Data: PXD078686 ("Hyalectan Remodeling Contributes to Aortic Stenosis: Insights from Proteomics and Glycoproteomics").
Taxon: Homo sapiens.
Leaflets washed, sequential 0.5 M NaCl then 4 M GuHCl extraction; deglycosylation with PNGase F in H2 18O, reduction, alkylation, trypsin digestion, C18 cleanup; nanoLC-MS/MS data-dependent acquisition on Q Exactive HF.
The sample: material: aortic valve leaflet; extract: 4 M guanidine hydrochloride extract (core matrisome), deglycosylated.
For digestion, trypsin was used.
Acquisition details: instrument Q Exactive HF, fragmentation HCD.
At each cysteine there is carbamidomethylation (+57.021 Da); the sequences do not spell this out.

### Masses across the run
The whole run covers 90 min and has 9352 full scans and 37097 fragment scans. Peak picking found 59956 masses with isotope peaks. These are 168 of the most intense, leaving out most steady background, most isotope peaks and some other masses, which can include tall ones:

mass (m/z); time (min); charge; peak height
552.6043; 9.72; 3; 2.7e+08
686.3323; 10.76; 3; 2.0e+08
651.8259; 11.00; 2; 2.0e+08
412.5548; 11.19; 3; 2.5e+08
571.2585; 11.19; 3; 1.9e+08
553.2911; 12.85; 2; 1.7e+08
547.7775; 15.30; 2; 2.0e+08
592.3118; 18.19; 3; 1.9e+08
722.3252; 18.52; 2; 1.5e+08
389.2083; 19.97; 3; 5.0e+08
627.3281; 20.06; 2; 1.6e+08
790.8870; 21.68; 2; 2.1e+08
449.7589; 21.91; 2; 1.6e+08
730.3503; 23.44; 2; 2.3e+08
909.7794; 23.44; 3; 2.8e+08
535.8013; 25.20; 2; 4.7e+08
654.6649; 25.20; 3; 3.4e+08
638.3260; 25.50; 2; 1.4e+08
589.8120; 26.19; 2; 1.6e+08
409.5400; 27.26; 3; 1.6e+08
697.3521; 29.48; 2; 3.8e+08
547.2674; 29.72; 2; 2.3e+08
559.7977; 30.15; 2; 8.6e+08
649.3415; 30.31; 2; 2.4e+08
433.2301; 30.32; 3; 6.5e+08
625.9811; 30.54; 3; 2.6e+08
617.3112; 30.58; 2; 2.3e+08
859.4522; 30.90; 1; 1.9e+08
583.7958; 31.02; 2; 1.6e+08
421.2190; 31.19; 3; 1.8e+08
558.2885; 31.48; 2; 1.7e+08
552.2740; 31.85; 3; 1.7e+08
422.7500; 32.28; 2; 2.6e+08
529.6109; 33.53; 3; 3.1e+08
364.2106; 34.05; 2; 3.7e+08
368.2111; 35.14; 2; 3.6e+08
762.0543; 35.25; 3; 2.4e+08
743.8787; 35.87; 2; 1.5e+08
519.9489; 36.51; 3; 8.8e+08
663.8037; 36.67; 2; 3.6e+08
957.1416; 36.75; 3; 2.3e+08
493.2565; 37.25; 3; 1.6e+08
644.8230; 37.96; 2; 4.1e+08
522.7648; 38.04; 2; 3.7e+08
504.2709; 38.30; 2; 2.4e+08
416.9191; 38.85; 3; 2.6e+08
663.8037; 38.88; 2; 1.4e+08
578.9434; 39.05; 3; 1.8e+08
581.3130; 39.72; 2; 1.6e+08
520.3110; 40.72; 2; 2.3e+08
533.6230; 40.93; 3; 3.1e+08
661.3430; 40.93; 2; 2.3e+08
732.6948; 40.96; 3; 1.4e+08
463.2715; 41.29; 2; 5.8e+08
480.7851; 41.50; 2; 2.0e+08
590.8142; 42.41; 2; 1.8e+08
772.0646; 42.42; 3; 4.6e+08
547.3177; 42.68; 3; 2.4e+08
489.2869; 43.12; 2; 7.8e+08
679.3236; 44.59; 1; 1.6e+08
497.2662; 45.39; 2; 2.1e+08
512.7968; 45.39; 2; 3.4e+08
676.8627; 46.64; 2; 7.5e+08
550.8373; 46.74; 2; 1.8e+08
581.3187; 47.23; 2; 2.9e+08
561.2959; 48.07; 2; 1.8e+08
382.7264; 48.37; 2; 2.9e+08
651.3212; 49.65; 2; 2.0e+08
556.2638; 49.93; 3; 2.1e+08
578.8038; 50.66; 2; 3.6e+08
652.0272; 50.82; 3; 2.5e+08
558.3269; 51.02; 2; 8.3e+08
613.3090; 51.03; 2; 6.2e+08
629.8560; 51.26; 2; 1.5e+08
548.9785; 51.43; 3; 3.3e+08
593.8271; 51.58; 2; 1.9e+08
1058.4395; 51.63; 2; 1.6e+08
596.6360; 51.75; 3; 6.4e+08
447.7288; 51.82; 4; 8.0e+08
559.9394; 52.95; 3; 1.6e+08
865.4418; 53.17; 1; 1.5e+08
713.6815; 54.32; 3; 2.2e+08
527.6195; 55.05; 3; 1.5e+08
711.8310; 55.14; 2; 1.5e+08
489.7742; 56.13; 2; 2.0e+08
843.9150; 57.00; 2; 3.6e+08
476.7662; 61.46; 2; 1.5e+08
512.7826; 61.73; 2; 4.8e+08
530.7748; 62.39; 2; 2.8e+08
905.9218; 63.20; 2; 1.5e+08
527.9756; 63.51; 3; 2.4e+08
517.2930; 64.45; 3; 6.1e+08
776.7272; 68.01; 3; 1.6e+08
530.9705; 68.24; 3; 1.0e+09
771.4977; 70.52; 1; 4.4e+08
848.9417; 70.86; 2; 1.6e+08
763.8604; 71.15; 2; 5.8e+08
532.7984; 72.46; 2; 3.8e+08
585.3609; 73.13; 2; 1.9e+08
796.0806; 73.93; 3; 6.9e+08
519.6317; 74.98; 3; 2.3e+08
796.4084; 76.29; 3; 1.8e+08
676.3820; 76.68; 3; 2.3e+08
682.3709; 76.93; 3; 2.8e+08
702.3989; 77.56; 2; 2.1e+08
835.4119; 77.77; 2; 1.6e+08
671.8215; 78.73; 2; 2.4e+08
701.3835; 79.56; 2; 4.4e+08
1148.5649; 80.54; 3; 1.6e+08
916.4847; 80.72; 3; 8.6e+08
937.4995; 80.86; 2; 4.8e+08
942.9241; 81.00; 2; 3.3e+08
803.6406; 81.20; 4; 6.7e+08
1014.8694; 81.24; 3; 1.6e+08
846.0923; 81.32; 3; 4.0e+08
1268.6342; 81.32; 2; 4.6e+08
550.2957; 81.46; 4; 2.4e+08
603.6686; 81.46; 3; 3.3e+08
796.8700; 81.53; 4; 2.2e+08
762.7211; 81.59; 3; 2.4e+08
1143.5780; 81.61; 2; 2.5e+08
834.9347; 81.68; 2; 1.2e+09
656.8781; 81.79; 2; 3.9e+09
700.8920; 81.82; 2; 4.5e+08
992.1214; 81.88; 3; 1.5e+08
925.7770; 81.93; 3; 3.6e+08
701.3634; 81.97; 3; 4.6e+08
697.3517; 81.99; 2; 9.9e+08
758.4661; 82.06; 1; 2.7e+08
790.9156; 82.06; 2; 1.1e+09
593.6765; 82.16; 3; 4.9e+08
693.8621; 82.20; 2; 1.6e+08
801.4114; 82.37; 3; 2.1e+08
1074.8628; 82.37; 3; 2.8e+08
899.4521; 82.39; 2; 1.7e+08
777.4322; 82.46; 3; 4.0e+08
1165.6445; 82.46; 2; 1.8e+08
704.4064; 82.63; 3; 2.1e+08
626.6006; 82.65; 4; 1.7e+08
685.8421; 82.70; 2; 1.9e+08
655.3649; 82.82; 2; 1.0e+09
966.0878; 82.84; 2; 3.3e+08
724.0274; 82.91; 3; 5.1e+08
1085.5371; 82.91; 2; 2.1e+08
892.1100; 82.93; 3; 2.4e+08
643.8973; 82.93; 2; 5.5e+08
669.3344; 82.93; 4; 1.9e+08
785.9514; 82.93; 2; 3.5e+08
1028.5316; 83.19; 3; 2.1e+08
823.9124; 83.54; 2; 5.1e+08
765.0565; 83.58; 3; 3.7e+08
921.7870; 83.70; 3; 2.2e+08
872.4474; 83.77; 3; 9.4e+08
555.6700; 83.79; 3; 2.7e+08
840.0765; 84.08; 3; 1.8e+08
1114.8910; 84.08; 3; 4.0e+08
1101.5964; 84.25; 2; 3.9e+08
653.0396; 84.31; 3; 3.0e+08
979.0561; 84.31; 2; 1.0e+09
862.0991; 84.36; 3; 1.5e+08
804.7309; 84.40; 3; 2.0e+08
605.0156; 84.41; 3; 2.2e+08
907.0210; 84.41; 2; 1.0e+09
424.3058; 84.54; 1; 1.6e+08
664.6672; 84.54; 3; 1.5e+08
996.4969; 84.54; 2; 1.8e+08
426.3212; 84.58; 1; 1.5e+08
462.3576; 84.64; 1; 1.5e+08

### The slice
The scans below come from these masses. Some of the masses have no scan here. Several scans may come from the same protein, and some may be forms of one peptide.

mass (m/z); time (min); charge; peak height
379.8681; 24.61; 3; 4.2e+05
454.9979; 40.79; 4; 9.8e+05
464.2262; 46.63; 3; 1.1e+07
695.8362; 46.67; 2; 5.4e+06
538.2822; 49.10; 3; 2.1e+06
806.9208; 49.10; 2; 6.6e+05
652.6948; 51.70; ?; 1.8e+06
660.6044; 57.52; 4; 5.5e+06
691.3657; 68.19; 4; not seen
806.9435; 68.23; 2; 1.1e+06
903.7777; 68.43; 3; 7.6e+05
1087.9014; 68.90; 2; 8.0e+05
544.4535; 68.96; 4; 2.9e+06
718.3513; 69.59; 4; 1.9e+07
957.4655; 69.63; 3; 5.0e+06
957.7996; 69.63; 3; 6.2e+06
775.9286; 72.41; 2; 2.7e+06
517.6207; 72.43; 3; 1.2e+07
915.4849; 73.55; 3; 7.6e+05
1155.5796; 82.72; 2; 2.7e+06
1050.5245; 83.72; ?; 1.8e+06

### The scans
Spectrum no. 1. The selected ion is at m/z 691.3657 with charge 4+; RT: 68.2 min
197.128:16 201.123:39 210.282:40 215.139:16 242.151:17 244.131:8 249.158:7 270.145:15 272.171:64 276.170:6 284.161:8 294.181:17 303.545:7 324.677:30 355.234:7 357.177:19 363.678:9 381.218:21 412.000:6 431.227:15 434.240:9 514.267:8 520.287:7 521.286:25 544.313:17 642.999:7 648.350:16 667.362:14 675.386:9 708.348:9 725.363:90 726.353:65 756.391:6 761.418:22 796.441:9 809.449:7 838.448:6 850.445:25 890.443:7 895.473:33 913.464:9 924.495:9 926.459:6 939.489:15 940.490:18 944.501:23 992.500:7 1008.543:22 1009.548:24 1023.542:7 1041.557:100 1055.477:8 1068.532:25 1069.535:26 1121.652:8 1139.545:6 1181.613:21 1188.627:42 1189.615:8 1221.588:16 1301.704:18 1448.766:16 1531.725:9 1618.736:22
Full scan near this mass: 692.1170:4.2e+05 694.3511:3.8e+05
Marked peaks: y2 = 294.181, y4 = 514.267, y6 = 725.363, y7 = 838.448, y8 = 939.489, y9 = 1068.532, y10 = 1181.613, y13^2 = 756.391, b2 = 197.128, b9 = 1023.542, y2-H2O = 276.170, y6-NH3 = 708.348, y20-H2O^2 = 1188.627, PTA internal = 270.145, PTAIH internal = 520.287, PTAIHQ internal = 648.350, y8 iso1 = 940.490, y9 iso1 = 1069.535
Proposed peptides:
#1 VPTAIHQLYLDSN(+0.98)KIETIPNGYFK [85%]

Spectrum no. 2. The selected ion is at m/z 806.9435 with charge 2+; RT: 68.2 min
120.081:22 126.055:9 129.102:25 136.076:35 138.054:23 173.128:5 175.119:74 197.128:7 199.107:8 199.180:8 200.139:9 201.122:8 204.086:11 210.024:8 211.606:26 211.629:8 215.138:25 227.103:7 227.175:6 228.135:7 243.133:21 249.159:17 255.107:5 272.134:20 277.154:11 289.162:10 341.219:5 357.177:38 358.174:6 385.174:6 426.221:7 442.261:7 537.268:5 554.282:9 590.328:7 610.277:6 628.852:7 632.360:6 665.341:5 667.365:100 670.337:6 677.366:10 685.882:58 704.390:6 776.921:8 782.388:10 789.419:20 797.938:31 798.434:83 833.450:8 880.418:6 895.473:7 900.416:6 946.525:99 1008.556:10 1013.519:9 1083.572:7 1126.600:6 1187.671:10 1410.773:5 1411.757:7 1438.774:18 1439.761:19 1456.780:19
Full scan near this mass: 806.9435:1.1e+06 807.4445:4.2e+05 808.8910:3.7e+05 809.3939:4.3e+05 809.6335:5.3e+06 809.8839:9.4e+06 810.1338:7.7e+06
Marked peaks: no assignments
Proposed peptides: none found

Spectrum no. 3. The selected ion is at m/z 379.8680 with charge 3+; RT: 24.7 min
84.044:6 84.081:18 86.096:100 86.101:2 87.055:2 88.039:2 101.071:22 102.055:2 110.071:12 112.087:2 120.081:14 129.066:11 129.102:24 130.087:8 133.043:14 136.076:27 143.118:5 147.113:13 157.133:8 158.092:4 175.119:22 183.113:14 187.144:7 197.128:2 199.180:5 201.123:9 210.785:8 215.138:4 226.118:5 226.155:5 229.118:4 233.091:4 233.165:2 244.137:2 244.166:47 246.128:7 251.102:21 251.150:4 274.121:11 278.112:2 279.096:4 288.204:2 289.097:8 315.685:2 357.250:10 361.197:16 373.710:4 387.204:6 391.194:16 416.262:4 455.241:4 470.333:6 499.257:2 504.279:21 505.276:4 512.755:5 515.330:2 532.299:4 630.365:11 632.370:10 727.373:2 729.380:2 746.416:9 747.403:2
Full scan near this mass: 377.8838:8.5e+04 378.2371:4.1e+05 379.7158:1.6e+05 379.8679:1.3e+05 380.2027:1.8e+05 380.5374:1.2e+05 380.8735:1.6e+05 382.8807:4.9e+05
Marked peaks: y1 = 175.119, y3 = 391.194, y4 = 504.279, y5 = 632.370, y6 = 746.416, y6^2 = 373.710, y7^2 = 455.241, y8^2 = 512.755, b2 = 229.118, b6 = 747.403, y1-NH3 = 158.092, a2 = 201.123, immonium K-NH3 = 84.081, immonium L/I = 86.096, immonium N = 87.055, immonium D = 88.039, immonium R-NH3 = 112.087, immonium Y = 136.076
Proposed peptides:
#1 LN(+0.98)YNKLTDR [99%]

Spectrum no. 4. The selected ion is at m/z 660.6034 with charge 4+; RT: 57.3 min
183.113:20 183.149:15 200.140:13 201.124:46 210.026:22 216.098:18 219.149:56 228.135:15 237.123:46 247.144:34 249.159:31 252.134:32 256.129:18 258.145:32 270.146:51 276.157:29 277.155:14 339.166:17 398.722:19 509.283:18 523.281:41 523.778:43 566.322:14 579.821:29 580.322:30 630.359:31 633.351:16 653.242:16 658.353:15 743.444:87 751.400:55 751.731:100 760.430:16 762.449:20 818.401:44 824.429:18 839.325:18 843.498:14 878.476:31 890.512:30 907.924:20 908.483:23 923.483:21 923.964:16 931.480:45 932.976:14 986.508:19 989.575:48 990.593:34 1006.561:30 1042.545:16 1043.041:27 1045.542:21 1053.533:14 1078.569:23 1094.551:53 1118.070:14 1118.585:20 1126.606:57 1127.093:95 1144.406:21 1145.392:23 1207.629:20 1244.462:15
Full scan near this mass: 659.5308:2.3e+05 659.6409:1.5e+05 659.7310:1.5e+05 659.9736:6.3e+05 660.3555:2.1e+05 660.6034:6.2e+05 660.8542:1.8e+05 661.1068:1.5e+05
Marked peaks: y2 = 276.157, y7 = 818.401, y8 = 931.480, y9 = 1094.551, y10 = 1207.629, y16^2 = 986.508, y17^2 = 1043.041, y18^2 = 1078.569, y19^2 = 1127.093, y19^3 = 751.731, b2 = 201.124, y2-H2O = 258.145, y19-H2O^2 = 1118.070, y19-NH3^2 = 1118.585, b2-H2O = 183.113, b3-H2O = 270.146
Proposed peptides:
#1 ISSVPAIN(+0.98)NRLEHLYLNNNSIEK [35%]
#2 ISSVPAINN(+0.98)RLEHLYLNNNSIEK [30%]
#3 ISSVPAINNRLEHLYLNNNSIEK with an M+1 precursor [15%]

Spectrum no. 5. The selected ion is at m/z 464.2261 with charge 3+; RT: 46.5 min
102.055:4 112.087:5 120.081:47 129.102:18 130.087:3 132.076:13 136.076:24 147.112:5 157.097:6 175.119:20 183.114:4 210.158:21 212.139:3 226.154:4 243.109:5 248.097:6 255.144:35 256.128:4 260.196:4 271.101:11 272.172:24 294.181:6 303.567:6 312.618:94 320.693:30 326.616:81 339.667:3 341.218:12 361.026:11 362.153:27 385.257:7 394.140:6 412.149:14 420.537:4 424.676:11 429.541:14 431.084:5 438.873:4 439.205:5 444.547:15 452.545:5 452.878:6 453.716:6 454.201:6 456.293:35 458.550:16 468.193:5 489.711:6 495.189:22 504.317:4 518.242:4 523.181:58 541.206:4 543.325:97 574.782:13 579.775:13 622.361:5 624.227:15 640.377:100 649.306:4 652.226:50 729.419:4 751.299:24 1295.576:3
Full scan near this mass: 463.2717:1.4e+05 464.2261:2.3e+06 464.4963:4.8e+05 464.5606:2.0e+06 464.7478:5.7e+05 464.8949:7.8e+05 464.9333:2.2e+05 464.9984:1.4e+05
Marked peaks: y1 = 175.119, y2 = 272.172, y3 = 385.257, y4 = 456.293, y5 = 543.325, y6 = 640.377, y6^2 = 320.693, y8^2 = 453.716, y9^2 = 518.242, y10^2 = 574.782, b2 = 243.109, b5 = 652.226, b6 = 751.299, y2-NH3 = 255.144, y6-H2O = 622.361, a5 = 624.227, precursor-NH3^3 = 458.550, PSA internal = 256.128, immonium E = 102.055, immonium R-NH3 = 112.087
Proposed peptides:
#1 NQLEEVPSALPR and a calcium ion in place of two protons (+37.947 Da), position not fixed by the fragments [90%]

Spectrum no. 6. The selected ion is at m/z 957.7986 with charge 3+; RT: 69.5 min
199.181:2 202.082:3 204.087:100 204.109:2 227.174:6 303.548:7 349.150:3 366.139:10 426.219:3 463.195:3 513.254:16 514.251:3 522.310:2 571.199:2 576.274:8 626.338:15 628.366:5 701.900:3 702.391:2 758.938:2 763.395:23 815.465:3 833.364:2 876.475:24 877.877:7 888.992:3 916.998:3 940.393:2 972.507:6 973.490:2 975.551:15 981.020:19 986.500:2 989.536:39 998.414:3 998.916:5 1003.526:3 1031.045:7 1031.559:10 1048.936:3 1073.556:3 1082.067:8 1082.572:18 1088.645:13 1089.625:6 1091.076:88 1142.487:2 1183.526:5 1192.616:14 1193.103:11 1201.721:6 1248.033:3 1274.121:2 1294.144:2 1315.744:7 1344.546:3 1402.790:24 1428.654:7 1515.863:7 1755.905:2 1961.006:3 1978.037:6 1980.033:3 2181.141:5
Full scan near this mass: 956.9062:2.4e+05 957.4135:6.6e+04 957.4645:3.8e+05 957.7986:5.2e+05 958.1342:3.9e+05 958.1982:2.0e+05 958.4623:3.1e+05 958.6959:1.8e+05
Marked peaks: y3 = 426.219, y4 = 513.254, y5 = 626.338, y6 = 763.395, y7 = 876.475, y8 = 975.551, y9 = 1088.645, y10 = 1201.721, y11 = 1315.744, y12 = 1402.790, y12^2 = 701.900, y13 = 1515.863, y14^2 = 815.465, y15^2 = 888.992, b2 = 202.082, b3 = 349.150, b4 = 463.195, b5 = 576.274, b9 = 1003.526, b9-NH3 = 986.500, oxonium HexNAc = 204.087, oxonium HexHexNAc = 366.139, Y0^2 = 989.536, Y1^2 = 1091.076, Y2^2 = 1192.616, Y0 = 1978.037, Y1 = 2181.141, LL-CO internal = 199.181, LL internal = 227.174
Proposed peptides:
#1 NSFN(+892.32)ISNLLVLHLSHNR with an M+1 precursor [90%]

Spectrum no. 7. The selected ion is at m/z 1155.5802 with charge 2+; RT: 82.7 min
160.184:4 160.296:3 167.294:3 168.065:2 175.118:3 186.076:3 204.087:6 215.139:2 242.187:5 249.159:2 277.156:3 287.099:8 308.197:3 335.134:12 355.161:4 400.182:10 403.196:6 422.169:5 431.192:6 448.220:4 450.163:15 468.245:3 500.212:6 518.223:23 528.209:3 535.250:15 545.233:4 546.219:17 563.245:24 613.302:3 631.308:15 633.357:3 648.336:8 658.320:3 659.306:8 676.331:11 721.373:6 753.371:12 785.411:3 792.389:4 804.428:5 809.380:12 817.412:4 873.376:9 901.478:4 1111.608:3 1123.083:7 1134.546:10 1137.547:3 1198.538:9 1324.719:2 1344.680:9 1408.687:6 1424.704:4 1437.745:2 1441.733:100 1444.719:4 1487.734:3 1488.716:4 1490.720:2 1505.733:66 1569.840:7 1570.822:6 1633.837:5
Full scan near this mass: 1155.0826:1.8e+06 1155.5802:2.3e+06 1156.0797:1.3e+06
Marked peaks: y1 = 175.118, y6 = 873.376, y9 = 1198.538, y11 = 1408.687, y12 = 1505.733, y12^2 = 753.371, y13 = 1633.837, y13^2 = 817.412, b4 = 400.182, b5 = 563.245, b6 = 676.331, b7 = 804.428, b8 = 901.478, b10 = 1111.608, y6-CH4SO = 809.380, y9-CH4SO = 1134.546, y11-CH4SO = 1344.680, y12-CH4SO = 1441.733, y12-H2O = 1487.734, y12-NH3 = 1488.716, y12-CH4SO^2 = 721.373, b5-H2O = 545.233, b5-NH3 = 546.219, b6-H2O = 658.320, b6-NH3 = 659.306, a5 = 535.250, a6 = 648.336, precursor-CH4SO^2 = 1123.083, DGN internal = 287.099, PPI internal = 308.197, GNY internal = 335.134, GNYL internal = 448.220, DGNY internal = 450.163, PPIPLD internal = 633.357
Proposed peptides:
#1 LDGNYLKPPIPLDLMM(+15.99)CFR with an M+1 precursor [50%]
#2 LDGNYLKPPIPLDLM(+15.99)MCFR with an M+1 precursor [40%]
The site of the modification is ambiguous.

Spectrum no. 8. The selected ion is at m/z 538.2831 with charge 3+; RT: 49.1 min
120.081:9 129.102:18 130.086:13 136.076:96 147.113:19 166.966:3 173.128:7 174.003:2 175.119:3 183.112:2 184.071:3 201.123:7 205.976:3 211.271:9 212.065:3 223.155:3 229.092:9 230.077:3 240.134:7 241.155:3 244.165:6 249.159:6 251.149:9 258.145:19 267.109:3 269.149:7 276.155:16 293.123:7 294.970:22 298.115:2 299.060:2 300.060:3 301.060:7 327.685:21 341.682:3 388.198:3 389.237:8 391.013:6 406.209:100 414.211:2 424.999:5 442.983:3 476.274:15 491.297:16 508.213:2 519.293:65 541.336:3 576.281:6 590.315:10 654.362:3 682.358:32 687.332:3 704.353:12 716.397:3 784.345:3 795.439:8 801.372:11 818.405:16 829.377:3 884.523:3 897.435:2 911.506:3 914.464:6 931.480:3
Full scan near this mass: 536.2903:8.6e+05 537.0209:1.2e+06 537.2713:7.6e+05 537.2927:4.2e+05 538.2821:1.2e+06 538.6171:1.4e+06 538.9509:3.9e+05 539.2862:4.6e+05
Marked peaks: y1 = 147.113, y2 = 276.155, y3 = 389.237, y4 = 476.274, y5 = 590.315, y6 = 704.353, y7 = 818.405, y8 = 931.480, b2 = 269.149, b3 = 406.209, b4 = 519.293, b5 = 682.358, b5^2 = 341.682, b6 = 795.439, y1-H2O = 129.102, y1-NH3 = 130.086, y2-H2O = 258.145, y6-NH3 = 687.332, y7-NH3 = 801.372, y8-NH3 = 914.464, b3-H2O = 388.198, b4-H2O^2 = 251.149, a2 = 241.155, a4 = 491.297, a5 = 654.362, SI-CO internal = 173.128, SI-H2O internal = 183.112, SI internal = 201.123, NN internal = 229.092, EH internal = 267.109, HLY internal = 414.211, immonium Y = 136.076
Proposed peptides:
#1 (+26.02)-LEHLYLNNNSIEK [90%]

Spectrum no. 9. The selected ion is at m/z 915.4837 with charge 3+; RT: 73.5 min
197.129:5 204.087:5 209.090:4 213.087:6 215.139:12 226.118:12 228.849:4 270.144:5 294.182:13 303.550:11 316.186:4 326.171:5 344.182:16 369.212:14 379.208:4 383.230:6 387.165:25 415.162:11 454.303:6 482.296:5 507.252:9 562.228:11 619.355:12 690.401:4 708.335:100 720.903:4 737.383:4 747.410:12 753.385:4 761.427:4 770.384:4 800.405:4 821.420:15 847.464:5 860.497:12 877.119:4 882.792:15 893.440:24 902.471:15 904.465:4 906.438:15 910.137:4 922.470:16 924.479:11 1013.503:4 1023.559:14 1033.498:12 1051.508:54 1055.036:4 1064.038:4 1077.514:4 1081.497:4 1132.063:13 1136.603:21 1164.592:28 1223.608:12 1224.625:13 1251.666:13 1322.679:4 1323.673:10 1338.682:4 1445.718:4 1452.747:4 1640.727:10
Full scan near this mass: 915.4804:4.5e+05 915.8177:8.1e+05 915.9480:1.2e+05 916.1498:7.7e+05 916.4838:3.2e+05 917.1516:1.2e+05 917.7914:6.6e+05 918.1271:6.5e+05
Relative to scan 1, this peptide measures about 18.00 Da lighter. Shared peaks include scan 1's b2, b9 and y2.
Marked peaks: y2 = 294.182, y6 = 708.335, y7 = 821.420, y8 = 922.470, y9 = 1051.508, y10 = 1164.592, y19^2 = 1132.063, b2 = 197.129, b4 = 369.212, b5 = 482.296, b6 = 619.355, b7 = 747.410, b8 = 860.497, b9 = 1023.559, b11 = 1251.666, b13 = 1452.747, b15^2 = 847.464, y8-H2O = 904.465, y9-H2O = 1033.498, y18-NH3^2 = 1055.036, a5 = 454.303, TI internal = 215.139, PTA internal = 270.144, IET-H2O internal = 326.171, IET internal = 344.182, IHQ internal = 379.208, PTAI internal = 383.230, PN(-17.03)GY internal = 415.162, PN(-17.03)GYF internal = 562.228
Proposed peptides:
#1 VPTAIHQLYLDSNKIETIPN(-17.03)GYFK [70%]

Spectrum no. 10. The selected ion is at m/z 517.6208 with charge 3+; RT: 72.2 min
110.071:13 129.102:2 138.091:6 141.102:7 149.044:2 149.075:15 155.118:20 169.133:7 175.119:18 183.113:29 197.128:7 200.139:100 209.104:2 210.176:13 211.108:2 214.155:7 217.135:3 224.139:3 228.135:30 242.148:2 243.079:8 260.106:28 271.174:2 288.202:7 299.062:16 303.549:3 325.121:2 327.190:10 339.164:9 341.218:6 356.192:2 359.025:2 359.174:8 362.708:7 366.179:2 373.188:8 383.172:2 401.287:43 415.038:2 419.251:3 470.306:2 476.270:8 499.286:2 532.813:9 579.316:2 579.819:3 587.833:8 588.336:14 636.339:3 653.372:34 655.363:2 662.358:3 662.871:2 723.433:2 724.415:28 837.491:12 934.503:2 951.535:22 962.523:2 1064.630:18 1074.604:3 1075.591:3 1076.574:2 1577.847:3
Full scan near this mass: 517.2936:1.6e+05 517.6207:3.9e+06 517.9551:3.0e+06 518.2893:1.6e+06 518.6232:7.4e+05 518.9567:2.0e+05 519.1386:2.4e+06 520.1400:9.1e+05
Marked peaks: y1 = 175.119, y2 = 288.202, y3 = 401.287, y5 = 653.372, y5^2 = 327.190, y6 = 724.415, y6^2 = 362.708, y7 = 837.491, y7^2 = 419.251, y8 = 951.535, y8^2 = 476.270, y9 = 1064.630, y9^2 = 532.813, y11^2 = 662.358, b2 = 228.135, b3 = 359.174, y2-NH3 = 271.174, y4-NH3 = 499.286, y5-NH3 = 636.339, y8-NH3 = 934.503, y10-NH3^2 = 588.336, b2-NH3 = 211.108, a2 = 200.139, AH internal = 209.104, QL-CO internal = 214.155, QL internal = 242.148, MQ internal = 260.106, LNL internal = 341.218, QLN internal = 356.192, HN(+0.98)I internal = 366.179, LMQ internal = 373.188, immonium H = 110.071
Proposed peptides:
#1 NLMQLNLAHN(+0.98)ILR [98%]

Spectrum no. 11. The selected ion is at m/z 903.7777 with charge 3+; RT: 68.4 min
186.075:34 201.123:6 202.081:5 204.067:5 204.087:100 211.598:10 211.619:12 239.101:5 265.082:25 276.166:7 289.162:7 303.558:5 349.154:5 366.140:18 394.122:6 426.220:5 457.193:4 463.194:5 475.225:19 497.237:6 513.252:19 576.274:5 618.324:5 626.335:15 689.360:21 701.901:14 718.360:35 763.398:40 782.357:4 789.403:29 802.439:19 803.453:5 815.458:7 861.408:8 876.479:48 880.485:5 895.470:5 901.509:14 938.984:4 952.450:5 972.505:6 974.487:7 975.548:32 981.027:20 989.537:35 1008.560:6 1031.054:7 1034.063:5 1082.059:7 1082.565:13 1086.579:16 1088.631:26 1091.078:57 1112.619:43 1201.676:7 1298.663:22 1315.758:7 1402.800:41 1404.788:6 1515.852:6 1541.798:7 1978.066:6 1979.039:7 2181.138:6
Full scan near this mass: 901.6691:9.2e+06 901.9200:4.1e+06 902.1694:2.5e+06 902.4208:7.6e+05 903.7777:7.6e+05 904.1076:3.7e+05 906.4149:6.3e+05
Marked peaks: y2 = 289.162, y3 = 426.220, y4 = 513.252, y5 = 626.335, y6 = 763.398, y7 = 876.479, y8 = 975.548, y9 = 1088.631, y11 = 1315.758, y12 = 1402.800, y12^2 = 701.901, y13 = 1515.852, y14^2 = 815.458, b2 = 202.081, b3 = 349.154, b4 = 463.194, b5 = 576.274, y15-NH3^2 = 880.485, oxonium HexNAc-H2O = 186.075, oxonium HexNAc = 204.087, oxonium HexHexNAc = 366.140, Y0^2 = 989.537, Y1^2 = 1091.078, Y0 = 1978.066, Y1 = 2181.138, IS internal = 201.123
Proposed peptides:
#1 NSFN(+730.26)ISNLLVLHLSHNR with an M+1 precursor [90%]

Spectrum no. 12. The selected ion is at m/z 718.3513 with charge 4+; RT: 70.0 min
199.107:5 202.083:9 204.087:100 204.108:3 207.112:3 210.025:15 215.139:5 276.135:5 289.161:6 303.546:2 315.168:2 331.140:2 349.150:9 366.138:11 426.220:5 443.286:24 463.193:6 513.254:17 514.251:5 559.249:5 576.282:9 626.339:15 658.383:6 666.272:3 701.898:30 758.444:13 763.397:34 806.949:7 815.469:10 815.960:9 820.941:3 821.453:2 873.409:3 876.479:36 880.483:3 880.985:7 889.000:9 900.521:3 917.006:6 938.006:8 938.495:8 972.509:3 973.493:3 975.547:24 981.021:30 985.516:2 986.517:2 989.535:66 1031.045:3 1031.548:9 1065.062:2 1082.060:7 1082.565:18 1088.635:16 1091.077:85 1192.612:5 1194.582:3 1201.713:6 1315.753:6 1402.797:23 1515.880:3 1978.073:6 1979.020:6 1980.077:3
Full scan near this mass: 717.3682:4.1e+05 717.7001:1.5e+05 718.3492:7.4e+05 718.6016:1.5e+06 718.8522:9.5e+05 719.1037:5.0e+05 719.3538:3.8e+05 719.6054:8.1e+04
Marked peaks: y2 = 289.161, y3 = 426.220, y4 = 513.254, y5 = 626.339, y6 = 763.397, y7 = 876.479, y8 = 975.547, y9 = 1088.635, y10 = 1201.713, y11 = 1315.753, y11^2 = 658.383, y12 = 1402.797, y12^2 = 701.898, y13 = 1515.880, y13^2 = 758.444, y14^2 = 815.469, y15^2 = 889.000, b2 = 202.083, b3 = 349.150, b4 = 463.193, b5 = 576.282, y14-NH3^2 = 806.949, y15-NH3^2 = 880.483, b3-H2O = 331.140, b5-NH3 = 559.249, b8-NH3 = 873.409, b9-H2O = 985.516, oxonium HexNAc = 204.087, oxonium HexHexNAc = 366.138, Y0^2 = 989.535, Y1^2 = 1091.077, Y2^2 = 1192.612, Y0 = 1978.073, NIS internal = 315.168, b9-H2O iso1 = 986.517
Proposed peptides:
#1 NSFN(+892.32)ISNLLVLHLSHNR [90%]

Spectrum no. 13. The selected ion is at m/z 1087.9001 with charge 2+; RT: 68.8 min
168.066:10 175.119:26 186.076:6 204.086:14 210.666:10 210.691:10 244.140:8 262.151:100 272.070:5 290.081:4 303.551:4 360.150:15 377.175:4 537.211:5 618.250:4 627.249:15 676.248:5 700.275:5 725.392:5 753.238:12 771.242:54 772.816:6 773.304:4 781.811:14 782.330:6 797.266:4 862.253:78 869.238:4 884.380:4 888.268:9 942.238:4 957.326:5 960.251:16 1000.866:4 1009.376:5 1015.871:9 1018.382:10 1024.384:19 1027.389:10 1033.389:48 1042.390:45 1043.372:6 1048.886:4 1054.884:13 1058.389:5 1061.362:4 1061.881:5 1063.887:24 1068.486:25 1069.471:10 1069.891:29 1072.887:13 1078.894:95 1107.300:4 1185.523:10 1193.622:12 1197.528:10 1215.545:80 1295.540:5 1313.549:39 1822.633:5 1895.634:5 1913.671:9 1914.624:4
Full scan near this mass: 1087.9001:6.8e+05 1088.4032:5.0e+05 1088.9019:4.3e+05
Marked peaks: y1 = 175.119, y2 = 262.151, y3 = 377.175, y4 = 537.211, y5 = 700.275, y7 = 884.380, y9 = 1068.486, y10 = 1215.545, y13^2 = 781.811, b2 = 290.081, b7 = 960.251, b8 = 1107.300, b15 = 1913.671, y2-H2O = 244.140, y3-NH3 = 360.150, y10-H2O = 1197.528, y11-NH3^2 = 676.248, y13-H2O^2 = 772.816, y13-NH3^2 = 773.304, b2-H2O = 272.070, b7-H2O = 942.238, b15-H2O = 1895.634, precursor-H2O^2 = 1078.894
Proposed peptides:
#1 ECYCPPDFPSALYCDSR and a calcium ion in place of two protons (+37.947 Da), position not fixed by the fragments [90%]

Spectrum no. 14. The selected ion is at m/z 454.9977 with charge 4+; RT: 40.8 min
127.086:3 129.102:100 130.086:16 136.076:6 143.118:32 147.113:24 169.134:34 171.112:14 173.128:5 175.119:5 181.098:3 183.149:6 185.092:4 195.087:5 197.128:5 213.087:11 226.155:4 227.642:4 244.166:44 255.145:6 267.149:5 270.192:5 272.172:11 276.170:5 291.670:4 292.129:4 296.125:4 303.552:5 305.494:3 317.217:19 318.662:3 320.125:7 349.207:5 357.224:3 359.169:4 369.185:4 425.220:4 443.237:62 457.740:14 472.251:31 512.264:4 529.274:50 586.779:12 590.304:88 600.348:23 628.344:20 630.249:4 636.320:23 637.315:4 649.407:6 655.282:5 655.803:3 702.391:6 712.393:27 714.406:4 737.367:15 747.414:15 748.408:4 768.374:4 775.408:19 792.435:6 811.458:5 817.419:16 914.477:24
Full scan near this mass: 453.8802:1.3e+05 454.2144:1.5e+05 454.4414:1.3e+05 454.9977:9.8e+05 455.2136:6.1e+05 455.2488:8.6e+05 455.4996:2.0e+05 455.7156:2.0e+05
Marked peaks: y1 = 147.113, y3 = 317.217, y4^2 = 227.642, y6 = 702.391, y7 = 817.419, y8 = 914.477, y8^2 = 457.740, y8^3 = 305.494, b2 = 270.192, b3 = 357.224, b4 = 472.251, b5 = 529.274, b6 = 628.344, b7 = 775.408, y1-H2O = 129.102, y1-NH3 = 130.086, b2-NH3^2 = 127.086, a6 = 600.348, a7 = 747.414, PDTFHG internal = 655.282
Proposed peptides:
#1 RLSDGVFKPDTFHGLK [99%]

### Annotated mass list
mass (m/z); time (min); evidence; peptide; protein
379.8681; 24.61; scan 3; LN(+0.98)YNKLTDR; PRELP
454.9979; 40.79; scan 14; RLSDGVFKPDTFHGLK; PRELP
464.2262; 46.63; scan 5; NQLEEVPSALPR + a calcium ion in place of two protons (+37.947 Da) (site open); PRELP
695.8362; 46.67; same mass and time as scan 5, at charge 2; NQLEEVPSALPR + a calcium ion in place of two protons (+37.947 Da) (site open); PRELP
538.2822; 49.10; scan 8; (+26.02)-LEHLYLNNNSIEK; PRELP
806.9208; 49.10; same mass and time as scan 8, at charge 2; (+26.02)-LEHLYLNNNSIEK; PRELP
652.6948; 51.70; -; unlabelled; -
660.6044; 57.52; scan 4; ISSVPAIN(+0.98)NRLEHLYLNNNSIEK (modification uncertain); PRELP
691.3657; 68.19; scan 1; VPTAIHQLYLDSN(+0.98)KIETIPNGYFK; PRELP
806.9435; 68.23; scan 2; unlabelled; -
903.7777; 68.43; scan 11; NSFN(+730.26)ISNLLVLHLSHNR with an M+1 precursor; PRELP
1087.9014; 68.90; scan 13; ECYCPPDFPSALYCDSR, carrying a calcium ion in place of two protons (+37.947 Da) at an undetermined site; PRELP
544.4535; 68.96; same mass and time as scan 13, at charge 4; ECYCPPDFPSALYCDSR and a calcium ion in place of two protons (+37.947 Da), position not fixed by the fragments; PRELP
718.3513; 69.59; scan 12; NSFN(+892.32)ISNLLVLHLSHNR; PRELP
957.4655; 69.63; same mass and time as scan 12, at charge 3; NSFN(+892.32)ISNLLVLHLSHNR; PRELP
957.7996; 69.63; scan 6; NSFN(+892.32)ISNLLVLHLSHNR with an M+1 precursor; PRELP
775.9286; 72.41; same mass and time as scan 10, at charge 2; NLMQLNLAHN(+0.98)ILR; PRELP
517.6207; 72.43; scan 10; NLMQLNLAHN(+0.98)ILR; PRELP
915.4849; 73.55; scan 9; VPTAIHQLYLDSNKIETIPN(-17.03)GYFK (uncertain); PRELP, if the peptide is right
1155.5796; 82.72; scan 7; LDGNYLKPPIPLDLMM(+15.99)CFR with an M+1 precursor (site uncertain); PRELP
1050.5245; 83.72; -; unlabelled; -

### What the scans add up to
- Scans 1, 3, 4, 5, 6, 7, 8, 10, 11, 12, 13 and 14: 10 peptides of Prolargin (PRELP, P51888). These scans cover residues 76-92, 160-171, 206-234, 240-263, 273-281, 286-325 and 357-375 of its 382 residues. Scan 9 may belong here too.